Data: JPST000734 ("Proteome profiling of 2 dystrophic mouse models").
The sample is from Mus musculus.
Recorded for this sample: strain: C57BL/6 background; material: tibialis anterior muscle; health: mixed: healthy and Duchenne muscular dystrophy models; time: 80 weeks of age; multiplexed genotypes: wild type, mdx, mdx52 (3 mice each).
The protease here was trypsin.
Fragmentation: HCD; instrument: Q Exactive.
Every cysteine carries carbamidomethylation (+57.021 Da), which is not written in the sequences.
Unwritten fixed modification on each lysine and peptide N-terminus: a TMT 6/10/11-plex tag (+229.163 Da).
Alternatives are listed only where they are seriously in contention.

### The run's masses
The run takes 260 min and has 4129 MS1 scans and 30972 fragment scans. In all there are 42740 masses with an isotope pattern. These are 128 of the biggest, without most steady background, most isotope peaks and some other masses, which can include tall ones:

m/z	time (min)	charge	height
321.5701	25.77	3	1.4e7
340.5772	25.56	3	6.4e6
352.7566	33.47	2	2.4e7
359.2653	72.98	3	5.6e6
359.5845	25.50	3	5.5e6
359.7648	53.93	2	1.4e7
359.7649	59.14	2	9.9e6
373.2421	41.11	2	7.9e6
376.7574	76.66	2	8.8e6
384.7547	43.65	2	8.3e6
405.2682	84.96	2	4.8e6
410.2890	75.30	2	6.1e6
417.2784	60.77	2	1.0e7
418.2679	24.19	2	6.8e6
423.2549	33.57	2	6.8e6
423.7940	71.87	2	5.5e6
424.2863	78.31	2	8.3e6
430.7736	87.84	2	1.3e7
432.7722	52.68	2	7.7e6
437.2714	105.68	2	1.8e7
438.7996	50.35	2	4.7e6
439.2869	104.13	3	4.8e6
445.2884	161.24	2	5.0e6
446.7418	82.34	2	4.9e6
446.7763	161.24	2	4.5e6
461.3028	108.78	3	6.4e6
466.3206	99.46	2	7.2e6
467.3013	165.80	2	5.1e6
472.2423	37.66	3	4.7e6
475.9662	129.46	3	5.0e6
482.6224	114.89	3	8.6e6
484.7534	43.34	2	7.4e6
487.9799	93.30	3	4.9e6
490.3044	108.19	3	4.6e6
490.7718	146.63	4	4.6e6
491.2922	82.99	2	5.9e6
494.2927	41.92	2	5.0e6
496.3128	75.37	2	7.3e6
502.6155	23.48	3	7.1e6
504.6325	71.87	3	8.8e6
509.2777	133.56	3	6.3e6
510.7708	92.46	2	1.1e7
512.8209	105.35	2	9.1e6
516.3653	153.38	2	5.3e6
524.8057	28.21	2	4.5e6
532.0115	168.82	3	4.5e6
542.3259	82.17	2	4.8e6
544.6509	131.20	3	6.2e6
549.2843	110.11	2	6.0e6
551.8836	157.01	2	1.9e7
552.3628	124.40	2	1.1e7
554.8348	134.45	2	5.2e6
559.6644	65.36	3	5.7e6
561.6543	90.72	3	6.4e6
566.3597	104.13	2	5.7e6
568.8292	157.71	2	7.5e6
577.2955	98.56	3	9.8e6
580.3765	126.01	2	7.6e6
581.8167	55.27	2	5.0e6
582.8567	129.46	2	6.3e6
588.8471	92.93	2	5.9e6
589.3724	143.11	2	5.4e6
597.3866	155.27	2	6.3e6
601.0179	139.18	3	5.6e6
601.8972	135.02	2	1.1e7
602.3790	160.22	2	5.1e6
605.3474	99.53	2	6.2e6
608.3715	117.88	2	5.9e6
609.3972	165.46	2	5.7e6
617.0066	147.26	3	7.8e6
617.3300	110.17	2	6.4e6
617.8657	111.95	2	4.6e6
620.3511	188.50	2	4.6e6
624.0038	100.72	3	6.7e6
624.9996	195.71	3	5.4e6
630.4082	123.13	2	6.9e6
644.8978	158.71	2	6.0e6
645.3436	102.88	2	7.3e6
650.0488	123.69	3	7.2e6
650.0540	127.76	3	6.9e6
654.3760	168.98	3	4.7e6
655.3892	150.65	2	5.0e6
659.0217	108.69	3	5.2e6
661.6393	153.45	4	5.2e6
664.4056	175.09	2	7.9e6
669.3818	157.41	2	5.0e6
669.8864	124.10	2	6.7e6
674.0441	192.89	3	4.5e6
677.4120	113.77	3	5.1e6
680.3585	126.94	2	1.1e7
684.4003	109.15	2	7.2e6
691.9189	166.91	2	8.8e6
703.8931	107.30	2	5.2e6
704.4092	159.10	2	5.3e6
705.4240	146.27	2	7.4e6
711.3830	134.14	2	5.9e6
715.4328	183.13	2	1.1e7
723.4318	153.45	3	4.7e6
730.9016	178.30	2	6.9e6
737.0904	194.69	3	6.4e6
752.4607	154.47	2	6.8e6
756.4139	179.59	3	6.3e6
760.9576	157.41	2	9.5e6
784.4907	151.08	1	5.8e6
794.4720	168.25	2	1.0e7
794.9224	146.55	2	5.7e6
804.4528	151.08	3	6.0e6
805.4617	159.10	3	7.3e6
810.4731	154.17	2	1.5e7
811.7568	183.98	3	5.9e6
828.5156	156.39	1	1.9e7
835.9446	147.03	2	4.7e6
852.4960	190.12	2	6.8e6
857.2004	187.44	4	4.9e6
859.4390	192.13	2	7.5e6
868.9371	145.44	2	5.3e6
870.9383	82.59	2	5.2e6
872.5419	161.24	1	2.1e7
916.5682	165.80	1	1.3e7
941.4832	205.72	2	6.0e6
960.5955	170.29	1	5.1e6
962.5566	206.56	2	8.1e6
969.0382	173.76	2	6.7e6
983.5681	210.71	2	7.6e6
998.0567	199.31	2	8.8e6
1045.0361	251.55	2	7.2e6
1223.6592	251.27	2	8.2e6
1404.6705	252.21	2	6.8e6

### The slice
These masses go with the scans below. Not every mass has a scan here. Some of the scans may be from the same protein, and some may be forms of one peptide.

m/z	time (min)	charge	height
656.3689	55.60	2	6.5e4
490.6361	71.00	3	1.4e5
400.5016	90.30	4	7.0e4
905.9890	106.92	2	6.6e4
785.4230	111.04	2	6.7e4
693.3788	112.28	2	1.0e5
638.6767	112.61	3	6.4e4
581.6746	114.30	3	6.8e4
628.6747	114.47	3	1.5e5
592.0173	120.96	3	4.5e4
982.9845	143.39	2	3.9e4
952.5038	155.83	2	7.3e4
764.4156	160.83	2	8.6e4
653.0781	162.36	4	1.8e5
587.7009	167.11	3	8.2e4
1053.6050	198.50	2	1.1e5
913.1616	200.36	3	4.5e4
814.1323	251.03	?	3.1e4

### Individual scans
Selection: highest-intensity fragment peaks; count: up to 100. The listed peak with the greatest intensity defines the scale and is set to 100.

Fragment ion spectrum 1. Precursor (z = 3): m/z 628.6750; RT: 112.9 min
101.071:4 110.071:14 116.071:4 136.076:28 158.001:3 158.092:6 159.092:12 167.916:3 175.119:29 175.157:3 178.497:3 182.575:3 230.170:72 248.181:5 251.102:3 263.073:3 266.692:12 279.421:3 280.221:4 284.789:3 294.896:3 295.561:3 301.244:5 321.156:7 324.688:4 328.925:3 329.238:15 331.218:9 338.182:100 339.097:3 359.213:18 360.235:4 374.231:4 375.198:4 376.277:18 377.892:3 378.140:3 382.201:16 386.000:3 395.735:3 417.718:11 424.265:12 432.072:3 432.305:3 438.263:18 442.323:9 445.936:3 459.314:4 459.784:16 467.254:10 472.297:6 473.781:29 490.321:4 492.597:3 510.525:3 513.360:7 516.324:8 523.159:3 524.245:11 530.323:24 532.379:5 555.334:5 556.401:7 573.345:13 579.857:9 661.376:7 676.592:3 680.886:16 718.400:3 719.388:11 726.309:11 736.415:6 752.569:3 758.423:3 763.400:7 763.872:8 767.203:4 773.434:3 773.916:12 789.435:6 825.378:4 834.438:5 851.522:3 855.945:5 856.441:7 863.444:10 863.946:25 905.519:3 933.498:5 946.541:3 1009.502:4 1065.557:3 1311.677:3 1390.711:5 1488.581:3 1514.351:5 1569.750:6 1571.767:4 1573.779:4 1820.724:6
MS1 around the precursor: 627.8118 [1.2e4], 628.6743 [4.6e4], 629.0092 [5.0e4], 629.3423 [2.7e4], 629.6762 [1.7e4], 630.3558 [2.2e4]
Match: KCQALVSDADYR
How sure: 0.99
Interpreted peaks: 101.07 is Q immonium | 136.08 is Y immonium | 158.09 is y1-NH3 | 175.12 is y1 | 230.17 is intact tag | 321.16 is y2-NH3 | 338.18 is y2 | 374.23 is b2++ | 438.26 is b3++ | 473.78 is b4++ | 524.25 is y4 | 530.32 is b5++ | 579.86 is b6++ | 680.89 is b8++ | 726.31 is y6 | 773.92 is b10++ | 825.38 is y7 | 946.54 is b4 | 1009.50 is y9

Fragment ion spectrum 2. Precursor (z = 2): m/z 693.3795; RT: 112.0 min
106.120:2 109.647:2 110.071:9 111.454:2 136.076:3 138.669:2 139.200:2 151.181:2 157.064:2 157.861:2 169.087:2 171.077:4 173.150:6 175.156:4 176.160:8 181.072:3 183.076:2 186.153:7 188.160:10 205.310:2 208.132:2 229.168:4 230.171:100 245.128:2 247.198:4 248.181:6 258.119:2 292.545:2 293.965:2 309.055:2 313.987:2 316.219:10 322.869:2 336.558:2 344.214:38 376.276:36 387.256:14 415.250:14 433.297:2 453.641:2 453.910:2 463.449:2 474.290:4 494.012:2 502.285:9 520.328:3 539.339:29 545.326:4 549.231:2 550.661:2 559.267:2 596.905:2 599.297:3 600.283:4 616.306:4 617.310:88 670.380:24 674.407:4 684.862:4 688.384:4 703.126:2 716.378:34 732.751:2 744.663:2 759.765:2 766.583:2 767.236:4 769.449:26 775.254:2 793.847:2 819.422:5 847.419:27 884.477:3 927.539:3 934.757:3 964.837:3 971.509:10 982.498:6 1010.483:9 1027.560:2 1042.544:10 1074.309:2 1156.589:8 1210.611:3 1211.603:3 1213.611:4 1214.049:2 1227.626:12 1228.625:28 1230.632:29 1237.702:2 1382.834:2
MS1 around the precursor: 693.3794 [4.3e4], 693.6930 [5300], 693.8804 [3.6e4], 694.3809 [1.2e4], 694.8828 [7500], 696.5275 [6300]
Match: NASDVMYK
How sure: 0.99
Interpreted peaks: 136.08 is Y immonium | 230.17 is intact tag | 316.22 is a1 | 344.21 is b1 | 376.28 is y1 | 387.26 is a2 | 415.25 is b2 | 474.29 is a3 | 502.29 is b3 | 539.34 is y2 | 599.30 is b4-H2O | 600.28 is b4-NH3 | 617.31 is b4 | 670.38 is y3 | 684.86 is prec-NH3++ | 688.38 is a5 | 716.38 is b5 | 769.45 is y4 | 819.42 is a6 | 847.42 is b6 | 884.48 is y5 | 971.51 is y6 | 982.50 is a7 | 1010.48 is b7 | 1042.54 is y7

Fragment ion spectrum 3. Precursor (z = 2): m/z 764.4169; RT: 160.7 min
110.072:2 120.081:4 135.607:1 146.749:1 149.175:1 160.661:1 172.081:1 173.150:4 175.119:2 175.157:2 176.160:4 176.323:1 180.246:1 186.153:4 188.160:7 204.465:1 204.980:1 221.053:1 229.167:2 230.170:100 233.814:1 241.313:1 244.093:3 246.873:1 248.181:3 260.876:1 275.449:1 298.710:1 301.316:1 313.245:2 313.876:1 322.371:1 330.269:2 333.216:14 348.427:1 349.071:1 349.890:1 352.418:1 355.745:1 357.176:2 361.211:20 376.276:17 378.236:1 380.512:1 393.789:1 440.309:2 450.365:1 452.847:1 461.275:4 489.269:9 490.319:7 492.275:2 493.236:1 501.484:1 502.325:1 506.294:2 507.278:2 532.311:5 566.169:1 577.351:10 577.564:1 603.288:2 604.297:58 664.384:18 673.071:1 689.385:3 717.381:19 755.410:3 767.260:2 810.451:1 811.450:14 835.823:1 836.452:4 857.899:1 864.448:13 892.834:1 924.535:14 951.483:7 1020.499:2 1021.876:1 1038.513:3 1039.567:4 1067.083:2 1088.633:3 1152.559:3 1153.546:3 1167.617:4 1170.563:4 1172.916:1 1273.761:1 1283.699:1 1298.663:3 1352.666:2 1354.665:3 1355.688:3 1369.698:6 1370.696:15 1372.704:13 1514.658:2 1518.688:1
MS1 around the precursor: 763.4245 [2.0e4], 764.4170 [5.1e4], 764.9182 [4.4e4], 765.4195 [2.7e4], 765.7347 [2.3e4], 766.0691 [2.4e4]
Match: MQDLFSSNK
How sure: 0.99
Interpreted peaks: 120.08 is F immonium | 230.17 is intact tag | 244.09 is QD internal | 333.22 is a1 | 357.18 is QDL internal | 361.21 is b1 | 376.28 is y1 | 461.28 is a2 | 489.27 is b2 | 490.32 is y2 | 577.35 is y3 | 604.30 is b3 | 664.38 is y4 | 689.39 is a4 | 717.38 is b4 | 755.41 is prec-H2O++ | 811.45 is y5 | 836.45 is a5 | 864.45 is b5 | 924.54 is y6 | 951.48 is b6 | 1020.50 is b7-H2O | 1038.51 is b7 | 1039.57 is y7 | 1152.56 is b8 | 1153.55 is b8 isotope | 1167.62 is y8

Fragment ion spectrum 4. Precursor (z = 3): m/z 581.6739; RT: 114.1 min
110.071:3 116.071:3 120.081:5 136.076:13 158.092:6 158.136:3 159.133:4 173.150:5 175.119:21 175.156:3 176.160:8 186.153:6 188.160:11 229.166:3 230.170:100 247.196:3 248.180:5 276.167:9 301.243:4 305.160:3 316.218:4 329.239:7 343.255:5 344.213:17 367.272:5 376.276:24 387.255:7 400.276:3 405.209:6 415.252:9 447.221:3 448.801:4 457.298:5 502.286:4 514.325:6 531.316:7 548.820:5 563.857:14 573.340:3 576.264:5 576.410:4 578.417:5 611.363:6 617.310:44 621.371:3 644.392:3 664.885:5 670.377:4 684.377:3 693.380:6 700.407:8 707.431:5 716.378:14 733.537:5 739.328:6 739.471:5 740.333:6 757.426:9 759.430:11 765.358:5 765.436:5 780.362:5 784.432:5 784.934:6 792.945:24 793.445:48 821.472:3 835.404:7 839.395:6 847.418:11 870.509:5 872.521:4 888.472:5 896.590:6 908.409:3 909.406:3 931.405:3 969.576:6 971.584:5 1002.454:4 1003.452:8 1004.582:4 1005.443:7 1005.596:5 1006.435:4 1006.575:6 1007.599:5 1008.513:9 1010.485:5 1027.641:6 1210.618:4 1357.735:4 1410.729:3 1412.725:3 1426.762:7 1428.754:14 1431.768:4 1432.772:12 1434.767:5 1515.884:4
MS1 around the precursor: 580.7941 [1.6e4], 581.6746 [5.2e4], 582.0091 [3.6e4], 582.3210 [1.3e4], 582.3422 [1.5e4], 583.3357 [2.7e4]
Compared with scan 2, the neutral mass is about 357.26 Da heavier. Shared peaks include scan 2's b1, b2, b3, b4, b5, b6, b7 and y1. Moved by the same mass: that scan's y2 to 896.59 (y3 here), y3 to 1027.64 (y4 here).
Match: NASDVMYKK
How sure: 0.99
Interpreted peaks: 136.08 is Y immonium | 230.17 is intact tag | 316.22 is a1 | 344.21 is b1 | 367.27 is y2++ | 376.28 is y1 | 387.26 is a2 | 415.25 is b2 | 448.80 is y3++ | 502.29 is b3 | 514.33 is y4++ | 563.86 is y5++ | 617.31 is b4 | 621.37 is y6++ | 664.89 is y7++ | 684.38 is b8++ | 700.41 is y8++ | 716.38 is b5 | 733.54 is y2 | 847.42 is b6 | 896.59 is y3 | 1010.49 is b7 | 1027.64 is y4

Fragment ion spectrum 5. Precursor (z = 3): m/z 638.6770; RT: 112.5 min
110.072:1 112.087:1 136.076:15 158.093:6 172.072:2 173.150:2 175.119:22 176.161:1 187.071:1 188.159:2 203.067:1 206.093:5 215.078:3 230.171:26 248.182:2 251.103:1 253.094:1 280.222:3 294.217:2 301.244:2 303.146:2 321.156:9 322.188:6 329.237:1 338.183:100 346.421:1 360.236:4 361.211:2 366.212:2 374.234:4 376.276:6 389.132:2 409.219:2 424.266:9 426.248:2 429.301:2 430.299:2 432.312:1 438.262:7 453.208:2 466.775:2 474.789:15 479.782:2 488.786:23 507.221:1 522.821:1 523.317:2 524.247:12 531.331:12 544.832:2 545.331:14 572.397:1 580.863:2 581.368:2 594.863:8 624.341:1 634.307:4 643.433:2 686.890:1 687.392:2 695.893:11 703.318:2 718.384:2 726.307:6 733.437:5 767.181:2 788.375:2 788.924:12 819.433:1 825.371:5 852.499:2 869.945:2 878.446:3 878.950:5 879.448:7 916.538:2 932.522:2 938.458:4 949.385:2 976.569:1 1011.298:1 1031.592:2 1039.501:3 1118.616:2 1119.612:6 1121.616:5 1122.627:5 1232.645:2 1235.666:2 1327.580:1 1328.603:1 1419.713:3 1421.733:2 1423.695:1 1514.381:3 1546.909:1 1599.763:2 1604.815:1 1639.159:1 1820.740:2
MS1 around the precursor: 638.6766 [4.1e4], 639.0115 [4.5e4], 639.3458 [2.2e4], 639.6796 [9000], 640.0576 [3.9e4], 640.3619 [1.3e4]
Match: KCQTLVSDADYR
How sure: 0.99
Interpreted peaks: 112.09 is R-NH3 immonium | 136.08 is Y immonium | 158.09 is y1-NH3 | 175.12 is y1 | 187.07 is DA internal | 203.07 is SD internal | 230.17 is intact tag | 294.22 is b1++ | 321.16 is y2-NH3 | 338.18 is y2 | 374.23 is b2++ | 389.13 is SDAD internal | 438.26 is b3++ | 453.21 is y3 | 479.78 is b4-H2O++ | 488.79 is b4++ | 507.22 is y4-NH3 | 524.25 is y4 | 545.33 is b5++ | 594.86 is b6++ | 686.89 is b8-H2O++ | 687.39 is b8-H2O++ isotope | 695.89 is b8++ | 726.31 is y6 | 788.92 is b10++ | 825.37 is y7 | 938.46 is y8 | 976.57 is b4 | 1039.50 is y9

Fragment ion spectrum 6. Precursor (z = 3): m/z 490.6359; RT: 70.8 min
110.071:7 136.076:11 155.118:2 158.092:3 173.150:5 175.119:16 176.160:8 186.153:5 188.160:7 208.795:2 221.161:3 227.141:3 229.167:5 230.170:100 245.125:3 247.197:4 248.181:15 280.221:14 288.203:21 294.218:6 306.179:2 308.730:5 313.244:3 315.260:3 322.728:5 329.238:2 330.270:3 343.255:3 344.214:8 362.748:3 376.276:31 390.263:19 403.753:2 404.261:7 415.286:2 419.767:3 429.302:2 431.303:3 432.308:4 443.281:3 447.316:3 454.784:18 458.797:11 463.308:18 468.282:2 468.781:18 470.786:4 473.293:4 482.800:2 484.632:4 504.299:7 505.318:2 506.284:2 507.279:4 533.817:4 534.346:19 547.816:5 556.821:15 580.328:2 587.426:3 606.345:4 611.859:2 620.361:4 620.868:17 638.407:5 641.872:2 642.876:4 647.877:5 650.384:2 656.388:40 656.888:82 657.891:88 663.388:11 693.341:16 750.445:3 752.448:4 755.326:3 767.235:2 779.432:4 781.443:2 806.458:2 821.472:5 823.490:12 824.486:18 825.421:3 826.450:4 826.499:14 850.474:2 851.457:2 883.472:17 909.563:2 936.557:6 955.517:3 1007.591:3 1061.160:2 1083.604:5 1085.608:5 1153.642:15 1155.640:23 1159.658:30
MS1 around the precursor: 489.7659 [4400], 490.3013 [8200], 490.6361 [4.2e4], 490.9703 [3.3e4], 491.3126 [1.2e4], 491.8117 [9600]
Match: KGYEASK
How sure: 0.99
Interpreted peaks: 136.08 is Y immonium | 230.17 is intact tag | 294.22 is b1++ | 322.73 is b2++ | 376.28 is y1 | 404.26 is b3++ | 463.31 is y2 | 468.78 is b4++ | 484.63 is prec-H2O+++ | 504.30 is b5++ | 534.35 is y3 | 547.82 is b6++ | 587.43 is b1 | 663.39 is y4 | 826.45 is y5 | 883.47 is y6 | 936.56 is b4 | 1007.59 is b5

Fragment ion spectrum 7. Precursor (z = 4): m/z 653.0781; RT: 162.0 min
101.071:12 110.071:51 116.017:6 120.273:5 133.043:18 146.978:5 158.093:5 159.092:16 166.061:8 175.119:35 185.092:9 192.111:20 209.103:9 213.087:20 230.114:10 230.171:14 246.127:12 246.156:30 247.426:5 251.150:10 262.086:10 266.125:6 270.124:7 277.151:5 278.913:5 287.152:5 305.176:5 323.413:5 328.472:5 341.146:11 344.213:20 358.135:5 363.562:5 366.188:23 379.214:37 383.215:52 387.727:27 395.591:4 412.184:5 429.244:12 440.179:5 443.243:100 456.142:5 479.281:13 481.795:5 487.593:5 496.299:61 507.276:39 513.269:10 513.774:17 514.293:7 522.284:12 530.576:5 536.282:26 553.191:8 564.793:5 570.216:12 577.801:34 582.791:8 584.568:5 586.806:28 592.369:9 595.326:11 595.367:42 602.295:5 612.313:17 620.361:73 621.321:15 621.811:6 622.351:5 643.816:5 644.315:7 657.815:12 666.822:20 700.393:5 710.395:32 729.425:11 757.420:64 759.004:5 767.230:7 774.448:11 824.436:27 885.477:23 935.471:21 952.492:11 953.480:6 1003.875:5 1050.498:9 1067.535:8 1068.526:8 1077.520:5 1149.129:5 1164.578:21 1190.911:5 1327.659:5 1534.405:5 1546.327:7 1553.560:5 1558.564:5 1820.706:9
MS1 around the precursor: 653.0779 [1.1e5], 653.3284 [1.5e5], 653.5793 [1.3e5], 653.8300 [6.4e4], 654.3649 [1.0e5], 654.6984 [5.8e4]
Match: NYLHQWTCLPDQNDVIHAR
How sure: 0.99
Interpreted peaks: 101.07 is Q immonium | 110.07 is H immonium | 133.04 is C(cam) immonium | 158.09 is y1-NH3 | 159.09 is W immonium | 175.12 is y1 | 185.09 is PD-CO internal | 192.11 is y3++ | 209.10 is HA internal | 213.09 is PD internal | 230.17 is intact tag | 246.16 is y2 | 251.15 is LH internal | 262.09 is TC internal | 266.13 is HQ internal | 277.15 is YL internal | 341.15 is PDQ internal | 344.21 is b1 | 358.14 is DQN internal | 366.19 is y3-NH3 | 379.21 is b4++ | 383.22 is y3 | 443.24 is b5++ | 479.28 is a2 | 496.30 is y4 | 507.28 is b2 | 536.28 is b6++ | 570.22 is PDQND internal | 577.80 is b7-H2O++ | 582.79 is y10++ | 586.81 is b7++ | 592.37 is a3 | 595.37 is y5 | 620.36 is b3 | 657.82 is b8-H2O++ | 666.82 is b8++ | 710.40 is y6 | 729.43 is a4 | 757.42 is b4 | 824.44 is y7 | 885.48 is b5 | 935.47 is y8-NH3 | 952.49 is y8 | 953.48 is y8 isotope | 1050.50 is y9-NH3 | 1164.58 is y10

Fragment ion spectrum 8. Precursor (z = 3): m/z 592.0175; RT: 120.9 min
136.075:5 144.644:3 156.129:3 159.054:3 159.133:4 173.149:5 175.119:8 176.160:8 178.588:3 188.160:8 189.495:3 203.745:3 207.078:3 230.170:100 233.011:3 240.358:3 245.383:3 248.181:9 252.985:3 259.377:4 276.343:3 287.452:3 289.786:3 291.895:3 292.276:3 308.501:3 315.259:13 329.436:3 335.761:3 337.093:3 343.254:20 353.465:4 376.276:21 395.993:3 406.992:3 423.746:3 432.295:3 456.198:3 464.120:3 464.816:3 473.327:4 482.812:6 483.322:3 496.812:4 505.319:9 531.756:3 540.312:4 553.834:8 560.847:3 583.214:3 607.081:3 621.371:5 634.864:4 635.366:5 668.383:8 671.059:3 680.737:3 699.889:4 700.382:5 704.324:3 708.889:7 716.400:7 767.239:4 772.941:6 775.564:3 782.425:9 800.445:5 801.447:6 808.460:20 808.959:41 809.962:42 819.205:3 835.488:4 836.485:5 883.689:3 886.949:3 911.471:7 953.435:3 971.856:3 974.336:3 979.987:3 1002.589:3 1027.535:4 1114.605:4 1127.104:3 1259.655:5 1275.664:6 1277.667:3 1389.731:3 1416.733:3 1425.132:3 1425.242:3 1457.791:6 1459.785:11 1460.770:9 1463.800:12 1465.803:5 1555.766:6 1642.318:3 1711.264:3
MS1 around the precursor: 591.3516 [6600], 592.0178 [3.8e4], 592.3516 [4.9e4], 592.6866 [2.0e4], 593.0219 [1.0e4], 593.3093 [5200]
Match: LYKENYEK
How sure: 0.99
Interpreted peaks: 136.08 is Y immonium | 230.17 is intact tag | 315.26 is a1 | 343.25 is b1 | 376.28 is y1 | 432.30 is b3++ | 496.81 is b4++ | 505.32 is y2 | 553.83 is b5++ | 634.86 is y6++ | 635.37 is b6++ | 668.38 is y3 | 699.89 is b7++ | 700.38 is b7++ isotope | 716.40 is y7++ | 782.43 is y4 | 911.47 is y5

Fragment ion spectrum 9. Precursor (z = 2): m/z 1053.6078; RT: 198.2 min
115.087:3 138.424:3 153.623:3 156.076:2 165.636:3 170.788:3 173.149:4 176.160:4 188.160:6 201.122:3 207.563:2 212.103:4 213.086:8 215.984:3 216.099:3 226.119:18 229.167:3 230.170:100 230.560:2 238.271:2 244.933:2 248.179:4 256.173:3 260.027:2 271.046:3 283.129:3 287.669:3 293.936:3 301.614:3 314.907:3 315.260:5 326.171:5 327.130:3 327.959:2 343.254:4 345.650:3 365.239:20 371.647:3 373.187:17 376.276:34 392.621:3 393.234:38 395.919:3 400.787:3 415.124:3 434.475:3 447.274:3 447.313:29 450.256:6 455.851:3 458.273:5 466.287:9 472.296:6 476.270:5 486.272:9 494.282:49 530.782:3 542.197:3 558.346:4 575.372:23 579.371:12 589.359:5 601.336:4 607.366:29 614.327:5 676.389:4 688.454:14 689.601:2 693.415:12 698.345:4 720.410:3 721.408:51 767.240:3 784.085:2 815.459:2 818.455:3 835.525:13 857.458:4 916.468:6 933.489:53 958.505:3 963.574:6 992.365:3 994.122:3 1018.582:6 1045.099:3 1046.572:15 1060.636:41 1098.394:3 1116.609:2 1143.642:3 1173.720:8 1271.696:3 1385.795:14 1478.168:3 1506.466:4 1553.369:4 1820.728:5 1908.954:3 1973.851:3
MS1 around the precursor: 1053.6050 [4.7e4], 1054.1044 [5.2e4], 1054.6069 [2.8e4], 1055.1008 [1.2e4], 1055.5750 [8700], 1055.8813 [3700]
Match: YTLNPDLPQFLQAK
How sure: 0.99
Interpreted peaks: 212.10 is NP internal | 213.09 is PD internal | 226.12 is PQ internal | 230.17 is intact tag | 326.17 is PDL internal | 327.13 is NPD internal | 365.24 is a1 | 373.19 is PQF internal | 376.28 is y1 | 393.23 is b1 | 447.31 is y2 | 466.29 is a2 | 476.27 is b2-H2O | 486.27 is LPQF internal | 494.28 is b2 | 558.35 is y3-NH3 | 575.37 is y3 | 579.37 is a3 | 589.36 is b3-H2O | 607.37 is b3 | 614.33 is PQFLQ internal | 688.45 is y4 | 693.42 is a4 | 698.35 is PDLPQF internal | 721.41 is b4 | 818.46 is b5 | 835.53 is y5 | 916.47 is b6-NH3 | 933.49 is b6 | 1018.58 is a7 | 1045.10 is prec-NH3++ | 1046.57 is b7 | 1060.64 is y7 | 1173.72 is y8 | 1385.80 is y10

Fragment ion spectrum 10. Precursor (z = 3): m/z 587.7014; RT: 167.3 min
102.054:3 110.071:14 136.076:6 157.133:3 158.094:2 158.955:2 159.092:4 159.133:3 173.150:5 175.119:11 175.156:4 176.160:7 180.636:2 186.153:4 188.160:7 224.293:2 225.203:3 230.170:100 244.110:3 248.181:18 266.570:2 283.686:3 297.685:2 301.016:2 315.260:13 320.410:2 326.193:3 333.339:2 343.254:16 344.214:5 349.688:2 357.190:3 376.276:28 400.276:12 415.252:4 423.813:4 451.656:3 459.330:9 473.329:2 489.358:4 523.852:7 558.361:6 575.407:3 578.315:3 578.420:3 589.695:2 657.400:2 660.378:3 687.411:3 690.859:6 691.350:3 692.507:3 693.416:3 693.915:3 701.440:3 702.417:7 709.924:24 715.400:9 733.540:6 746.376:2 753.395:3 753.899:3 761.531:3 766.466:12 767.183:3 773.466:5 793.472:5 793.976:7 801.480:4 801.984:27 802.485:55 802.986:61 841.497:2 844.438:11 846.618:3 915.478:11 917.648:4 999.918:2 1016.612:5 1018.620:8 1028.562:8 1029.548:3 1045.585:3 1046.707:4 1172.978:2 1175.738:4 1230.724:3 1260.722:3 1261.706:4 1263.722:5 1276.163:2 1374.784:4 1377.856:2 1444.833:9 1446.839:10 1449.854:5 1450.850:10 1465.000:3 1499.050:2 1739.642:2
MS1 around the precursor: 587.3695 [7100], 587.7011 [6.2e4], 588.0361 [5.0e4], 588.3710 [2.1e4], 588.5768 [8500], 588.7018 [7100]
Match: LGWEEALKK
How sure: 0.99
Interpreted peaks: 102.05 is E immonium | 159.09 is W immonium | 230.17 is intact tag | 315.26 is a1 | 343.25 is b1 | 376.28 is y1 | 400.28 is b2 | 423.81 is y3++ | 459.33 is y4++ | 523.85 is y5++ | 558.36 is a3 | 687.41 is a4 | 693.42 is b8++ | 693.92 is b8++ isotope | 709.92 is y8++ | 715.40 is b4 | 733.54 is y2 | 844.44 is b5 | 846.62 is y3 | 915.48 is b6 | 917.65 is y4 | 1028.56 is b7 | 1046.71 is y5 | 1175.74 is y6

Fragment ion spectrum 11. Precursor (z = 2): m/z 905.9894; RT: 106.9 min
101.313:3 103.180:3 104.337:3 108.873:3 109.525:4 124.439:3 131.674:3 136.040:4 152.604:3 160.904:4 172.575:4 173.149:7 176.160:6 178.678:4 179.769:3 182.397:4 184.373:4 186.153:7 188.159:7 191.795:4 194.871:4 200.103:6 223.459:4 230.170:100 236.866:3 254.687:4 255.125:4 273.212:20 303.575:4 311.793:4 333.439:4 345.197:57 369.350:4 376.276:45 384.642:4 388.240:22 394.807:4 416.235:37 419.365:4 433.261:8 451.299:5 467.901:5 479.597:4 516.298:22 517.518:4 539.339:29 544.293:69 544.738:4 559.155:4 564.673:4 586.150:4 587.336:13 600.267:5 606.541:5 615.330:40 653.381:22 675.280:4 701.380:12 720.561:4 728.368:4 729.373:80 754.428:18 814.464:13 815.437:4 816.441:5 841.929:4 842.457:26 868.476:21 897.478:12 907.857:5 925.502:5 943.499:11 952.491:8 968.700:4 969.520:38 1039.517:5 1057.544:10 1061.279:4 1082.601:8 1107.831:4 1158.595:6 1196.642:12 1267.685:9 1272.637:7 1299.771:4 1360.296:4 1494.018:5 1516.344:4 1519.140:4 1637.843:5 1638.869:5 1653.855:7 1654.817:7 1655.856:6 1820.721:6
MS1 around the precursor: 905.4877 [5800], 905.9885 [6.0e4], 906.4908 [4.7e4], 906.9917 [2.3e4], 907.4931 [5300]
Match: DAQANITNTNYK
How sure: 0.99
Interpreted peaks: 200.10 is AQ internal | 230.17 is intact tag | 345.20 is b1 | 376.28 is y1 | 388.24 is a2 | 416.24 is b2 | 516.30 is a3 | 539.34 is y2 | 544.29 is b3 | 587.34 is a4 | 615.33 is b4 | 653.38 is y3 | 701.38 is a5 | 729.37 is b5 | 754.43 is y4 | 814.46 is a6 | 842.46 is b6 | 868.48 is y5 | 897.48 is prec-NH3++ | 925.50 is b7-H2O | 943.50 is b7 | 952.49 is y6-NH3 | 969.52 is y6 | 1057.54 is b8 | 1082.60 is y7 | 1158.60 is b9 | 1196.64 is y8 | 1267.69 is y9 | 1272.64 is b10

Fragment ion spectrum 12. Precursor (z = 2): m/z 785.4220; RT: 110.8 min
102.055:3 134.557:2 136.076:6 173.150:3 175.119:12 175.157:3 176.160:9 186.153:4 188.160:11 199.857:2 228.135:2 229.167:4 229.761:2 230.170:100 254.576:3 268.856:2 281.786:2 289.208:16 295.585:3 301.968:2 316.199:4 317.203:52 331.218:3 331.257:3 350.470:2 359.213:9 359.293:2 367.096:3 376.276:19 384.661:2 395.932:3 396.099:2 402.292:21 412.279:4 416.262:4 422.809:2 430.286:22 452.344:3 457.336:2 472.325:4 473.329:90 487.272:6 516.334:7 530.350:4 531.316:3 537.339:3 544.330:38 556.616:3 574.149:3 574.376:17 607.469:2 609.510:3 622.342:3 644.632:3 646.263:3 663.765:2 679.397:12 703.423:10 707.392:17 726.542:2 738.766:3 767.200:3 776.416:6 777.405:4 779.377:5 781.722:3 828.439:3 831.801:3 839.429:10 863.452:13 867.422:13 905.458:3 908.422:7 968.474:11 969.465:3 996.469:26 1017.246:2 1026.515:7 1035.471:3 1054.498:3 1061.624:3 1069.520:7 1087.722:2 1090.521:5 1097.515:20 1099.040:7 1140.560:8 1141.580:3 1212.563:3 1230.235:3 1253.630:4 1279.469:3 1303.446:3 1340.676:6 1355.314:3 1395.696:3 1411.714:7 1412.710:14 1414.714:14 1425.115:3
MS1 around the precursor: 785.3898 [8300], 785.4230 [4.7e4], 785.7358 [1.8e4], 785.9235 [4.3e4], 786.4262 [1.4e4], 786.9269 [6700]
Match: SINYCETPK
How sure: 0.99
Interpreted peaks: 102.06 is E immonium | 136.08 is Y immonium | 228.14 is IN internal | 230.17 is intact tag | 289.21 is a1 | 317.20 is b1 | 376.28 is y1 | 402.29 is a2 | 412.28 is b2-H2O | 430.29 is b2 | 473.33 is y2 | 516.33 is a3 | 544.33 is b3 | 574.38 is y3 | 679.40 is a4 | 703.42 is y4 | 707.39 is b4 | 776.42 is prec-H2O++ | 839.43 is a5 | 863.45 is y5 | 867.42 is b5 | 968.47 is a6 | 969.47 is a6 isotope | 996.47 is b6 | 1026.52 is y6 | 1069.52 is a7 | 1097.52 is b7 | 1140.56 is y7 | 1141.58 is y7 isotope | 1253.63 is y8

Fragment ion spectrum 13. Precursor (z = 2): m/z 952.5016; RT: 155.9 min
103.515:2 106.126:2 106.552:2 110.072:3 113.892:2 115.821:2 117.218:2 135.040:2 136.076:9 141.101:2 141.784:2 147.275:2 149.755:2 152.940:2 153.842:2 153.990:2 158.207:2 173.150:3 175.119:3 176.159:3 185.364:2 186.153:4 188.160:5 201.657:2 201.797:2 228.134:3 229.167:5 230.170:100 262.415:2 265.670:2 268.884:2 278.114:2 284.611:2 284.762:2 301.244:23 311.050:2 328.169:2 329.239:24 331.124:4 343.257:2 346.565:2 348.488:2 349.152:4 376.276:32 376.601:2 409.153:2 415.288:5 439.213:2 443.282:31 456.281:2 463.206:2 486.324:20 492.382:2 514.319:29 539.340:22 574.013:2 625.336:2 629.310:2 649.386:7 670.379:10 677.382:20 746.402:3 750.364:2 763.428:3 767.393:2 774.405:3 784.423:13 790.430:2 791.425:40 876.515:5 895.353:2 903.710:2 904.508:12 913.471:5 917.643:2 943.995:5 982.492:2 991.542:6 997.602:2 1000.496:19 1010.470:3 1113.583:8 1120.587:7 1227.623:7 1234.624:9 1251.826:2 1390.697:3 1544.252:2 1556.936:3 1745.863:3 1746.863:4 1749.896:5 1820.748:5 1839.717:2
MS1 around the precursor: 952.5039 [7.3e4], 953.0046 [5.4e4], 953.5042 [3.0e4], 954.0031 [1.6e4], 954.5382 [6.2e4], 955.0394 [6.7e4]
Match: VNAYNISENMYK
How sure: 0.99
Interpreted peaks: 136.08 is Y immonium | 228.13 is NI internal | 230.17 is intact tag | 278.11 is YN internal | 301.24 is a1 | 329.24 is b1 | 331.12 is SEN internal | 349.15 is NAY internal | 376.28 is y1 | 409.15 is NMY internal | 415.29 is a2 | 443.28 is b2 | 486.32 is a3 | 514.32 is b3 | 539.34 is y2 | 649.39 is a4 | 670.38 is y3 | 677.38 is b4 | 763.43 is a5 | 767.39 is y4-NH3 | 774.41 is b5-NH3 | 784.42 is y4 | 791.43 is b5 | 876.52 is a6 | 904.51 is b6 | 913.47 is y5 | 944.00 is prec-NH3++ | 982.49 is y6-H2O | 991.54 is b7 | 1000.50 is y6 | 1113.58 is y7 | 1120.59 is b8 | 1227.62 is y8 | 1234.62 is b9 | 1390.70 is y9

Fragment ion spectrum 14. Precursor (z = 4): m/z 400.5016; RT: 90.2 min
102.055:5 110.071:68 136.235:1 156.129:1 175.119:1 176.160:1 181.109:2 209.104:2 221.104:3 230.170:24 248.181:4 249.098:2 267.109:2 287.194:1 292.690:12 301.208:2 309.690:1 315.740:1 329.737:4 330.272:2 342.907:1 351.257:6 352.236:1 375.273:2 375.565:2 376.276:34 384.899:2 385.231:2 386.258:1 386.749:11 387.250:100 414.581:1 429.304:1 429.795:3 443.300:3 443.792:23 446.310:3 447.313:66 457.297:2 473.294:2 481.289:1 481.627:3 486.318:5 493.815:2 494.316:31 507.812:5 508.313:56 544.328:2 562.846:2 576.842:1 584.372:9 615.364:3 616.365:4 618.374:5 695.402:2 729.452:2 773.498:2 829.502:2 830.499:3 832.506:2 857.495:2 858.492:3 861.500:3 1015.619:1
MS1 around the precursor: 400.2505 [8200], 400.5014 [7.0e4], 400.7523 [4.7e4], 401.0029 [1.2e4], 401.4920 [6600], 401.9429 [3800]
Match: AKDIEHAK
How sure: 0.99
Interpreted peaks: 102.06 is E immonium | 110.07 is H immonium | 181.11 is HA-CO internal | 209.10 is HA internal | 230.17 is intact tag | 249.10 is EH-H2O internal | 267.11 is EH internal | 292.69 is y3++ | 301.21 is b1 | 329.74 is b2++ | 376.28 is y1 | 384.90 is b6+++ | 385.23 is b6+++ isotope | 387.25 is b3++ | 429.30 is y2-H2O | 443.79 is b4++ | 447.31 is y2 | 473.29 is KD internal | 508.31 is b5++ | 576.84 is b6++ | 584.37 is y3 | 695.40 is y4-H2O | 773.50 is b3 | 1015.62 is b5

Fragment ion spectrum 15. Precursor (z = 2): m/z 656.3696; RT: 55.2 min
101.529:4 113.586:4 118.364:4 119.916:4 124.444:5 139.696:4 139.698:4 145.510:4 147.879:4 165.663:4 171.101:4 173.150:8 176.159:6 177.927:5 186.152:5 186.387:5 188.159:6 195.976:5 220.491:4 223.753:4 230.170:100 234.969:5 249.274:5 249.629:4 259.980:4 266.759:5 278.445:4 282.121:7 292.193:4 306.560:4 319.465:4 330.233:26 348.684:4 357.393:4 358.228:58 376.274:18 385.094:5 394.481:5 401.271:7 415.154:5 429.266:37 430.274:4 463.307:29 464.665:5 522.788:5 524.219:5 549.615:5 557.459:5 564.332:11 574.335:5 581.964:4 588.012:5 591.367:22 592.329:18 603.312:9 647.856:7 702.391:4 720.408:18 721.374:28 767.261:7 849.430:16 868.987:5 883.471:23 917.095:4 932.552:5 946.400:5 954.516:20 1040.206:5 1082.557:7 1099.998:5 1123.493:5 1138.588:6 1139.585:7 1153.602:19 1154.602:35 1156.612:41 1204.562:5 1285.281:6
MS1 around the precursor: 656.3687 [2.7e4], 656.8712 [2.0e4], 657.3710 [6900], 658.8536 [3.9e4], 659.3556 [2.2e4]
Match: QAYEQSK
How sure: 0.99
Interpreted peaks: 230.17 is intact tag | 330.23 is a1 | 358.23 is b1 | 376.27 is y1 | 401.27 is a2 | 429.27 is b2 | 430.27 is b2 isotope | 463.31 is y2 | 564.33 is a3 | 591.37 is y3 | 592.33 is b3 | 647.86 is prec-NH3++ | 702.39 is y4-H2O | 720.41 is y4 | 721.37 is b4 | 849.43 is b5 | 883.47 is y5 | 954.52 is y6

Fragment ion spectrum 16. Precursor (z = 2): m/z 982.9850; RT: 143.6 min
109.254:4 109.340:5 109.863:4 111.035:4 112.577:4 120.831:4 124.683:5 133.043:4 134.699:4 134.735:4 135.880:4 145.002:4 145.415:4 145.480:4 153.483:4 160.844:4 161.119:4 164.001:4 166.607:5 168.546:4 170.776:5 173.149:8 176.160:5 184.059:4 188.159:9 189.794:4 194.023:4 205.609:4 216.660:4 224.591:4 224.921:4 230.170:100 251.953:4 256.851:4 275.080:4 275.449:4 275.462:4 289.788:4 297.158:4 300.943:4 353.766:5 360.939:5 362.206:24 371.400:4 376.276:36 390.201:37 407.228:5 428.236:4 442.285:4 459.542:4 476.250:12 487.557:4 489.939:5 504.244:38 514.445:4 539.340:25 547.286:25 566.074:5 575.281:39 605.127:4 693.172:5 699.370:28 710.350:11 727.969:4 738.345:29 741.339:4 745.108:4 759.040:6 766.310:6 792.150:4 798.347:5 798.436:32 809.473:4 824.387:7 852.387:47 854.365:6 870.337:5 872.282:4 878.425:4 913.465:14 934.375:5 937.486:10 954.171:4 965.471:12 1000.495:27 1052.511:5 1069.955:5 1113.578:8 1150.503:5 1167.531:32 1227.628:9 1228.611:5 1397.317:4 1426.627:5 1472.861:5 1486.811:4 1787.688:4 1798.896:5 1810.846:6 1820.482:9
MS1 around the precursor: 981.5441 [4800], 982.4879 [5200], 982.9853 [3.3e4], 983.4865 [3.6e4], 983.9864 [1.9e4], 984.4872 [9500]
Match: CNAYNISDVCYK
How sure: 0.99
Interpreted peaks: 133.04 is C(cam) immonium | 230.17 is intact tag | 362.21 is a1 | 376.28 is y1 | 390.20 is b1 | 476.25 is a2 | 504.24 is b2 | 539.34 is y2 | 547.29 is a3 | 575.28 is b3 | 699.37 is y3 | 710.35 is a4 | 738.35 is b4 | 798.44 is y4 | 824.39 is a5 | 852.39 is b5 | 913.47 is y5 | 937.49 is a6 | 965.47 is b6 | 1000.50 is y6 | 1052.51 is b7 | 1113.58 is y7 | 1150.50 is b8-NH3 | 1167.53 is b8 | 1227.63 is y8 | 1228.61 is y8 isotope | 1426.63 is b10

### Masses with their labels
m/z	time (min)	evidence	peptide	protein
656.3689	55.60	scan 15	QAYEQSK	Neb
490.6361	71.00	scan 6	KGYEASK	Neb
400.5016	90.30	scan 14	AKDIEHAK	Neb
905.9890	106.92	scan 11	DAQANITNTNYK	Neb
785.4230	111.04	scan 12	SINYCETPK	Neb
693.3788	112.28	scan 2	NASDVMYK	Neb
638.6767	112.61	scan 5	KCQTLVSDADYR	Neb
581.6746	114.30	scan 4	NASDVMYKK	Neb
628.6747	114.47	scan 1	KCQALVSDADYR	Neb
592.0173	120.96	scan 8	LYKENYEK	Neb
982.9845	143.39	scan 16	CNAYNISDVCYK	Neb
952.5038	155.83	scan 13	VNAYNISENMYK	Neb
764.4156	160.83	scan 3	MQDLFSSNK	Neb
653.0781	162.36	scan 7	NYLHQWTCLPDQNDVIHAR	Neb
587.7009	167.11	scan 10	LGWEEALKK	Neb
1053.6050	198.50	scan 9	YTLNPDLPQFLQAK	Neb
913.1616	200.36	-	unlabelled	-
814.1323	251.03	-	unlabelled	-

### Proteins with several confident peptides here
- Scans 1, 2, 3, 4, 5, 6, 7, 8, 9, 10, 11, 12, 13, 14, 15 and 16: 16 peptides of Nebulin (Neb, A0A571BF58). These scans cover residues 87-95, 149-156, 381-388, 393-401, 586-594, 1037-1048, 1267-1292, 1611-1617, 1817-1823, 2122-2133, 2269-2277, 2366-2377 and 2609-2639 of its 7523 residues.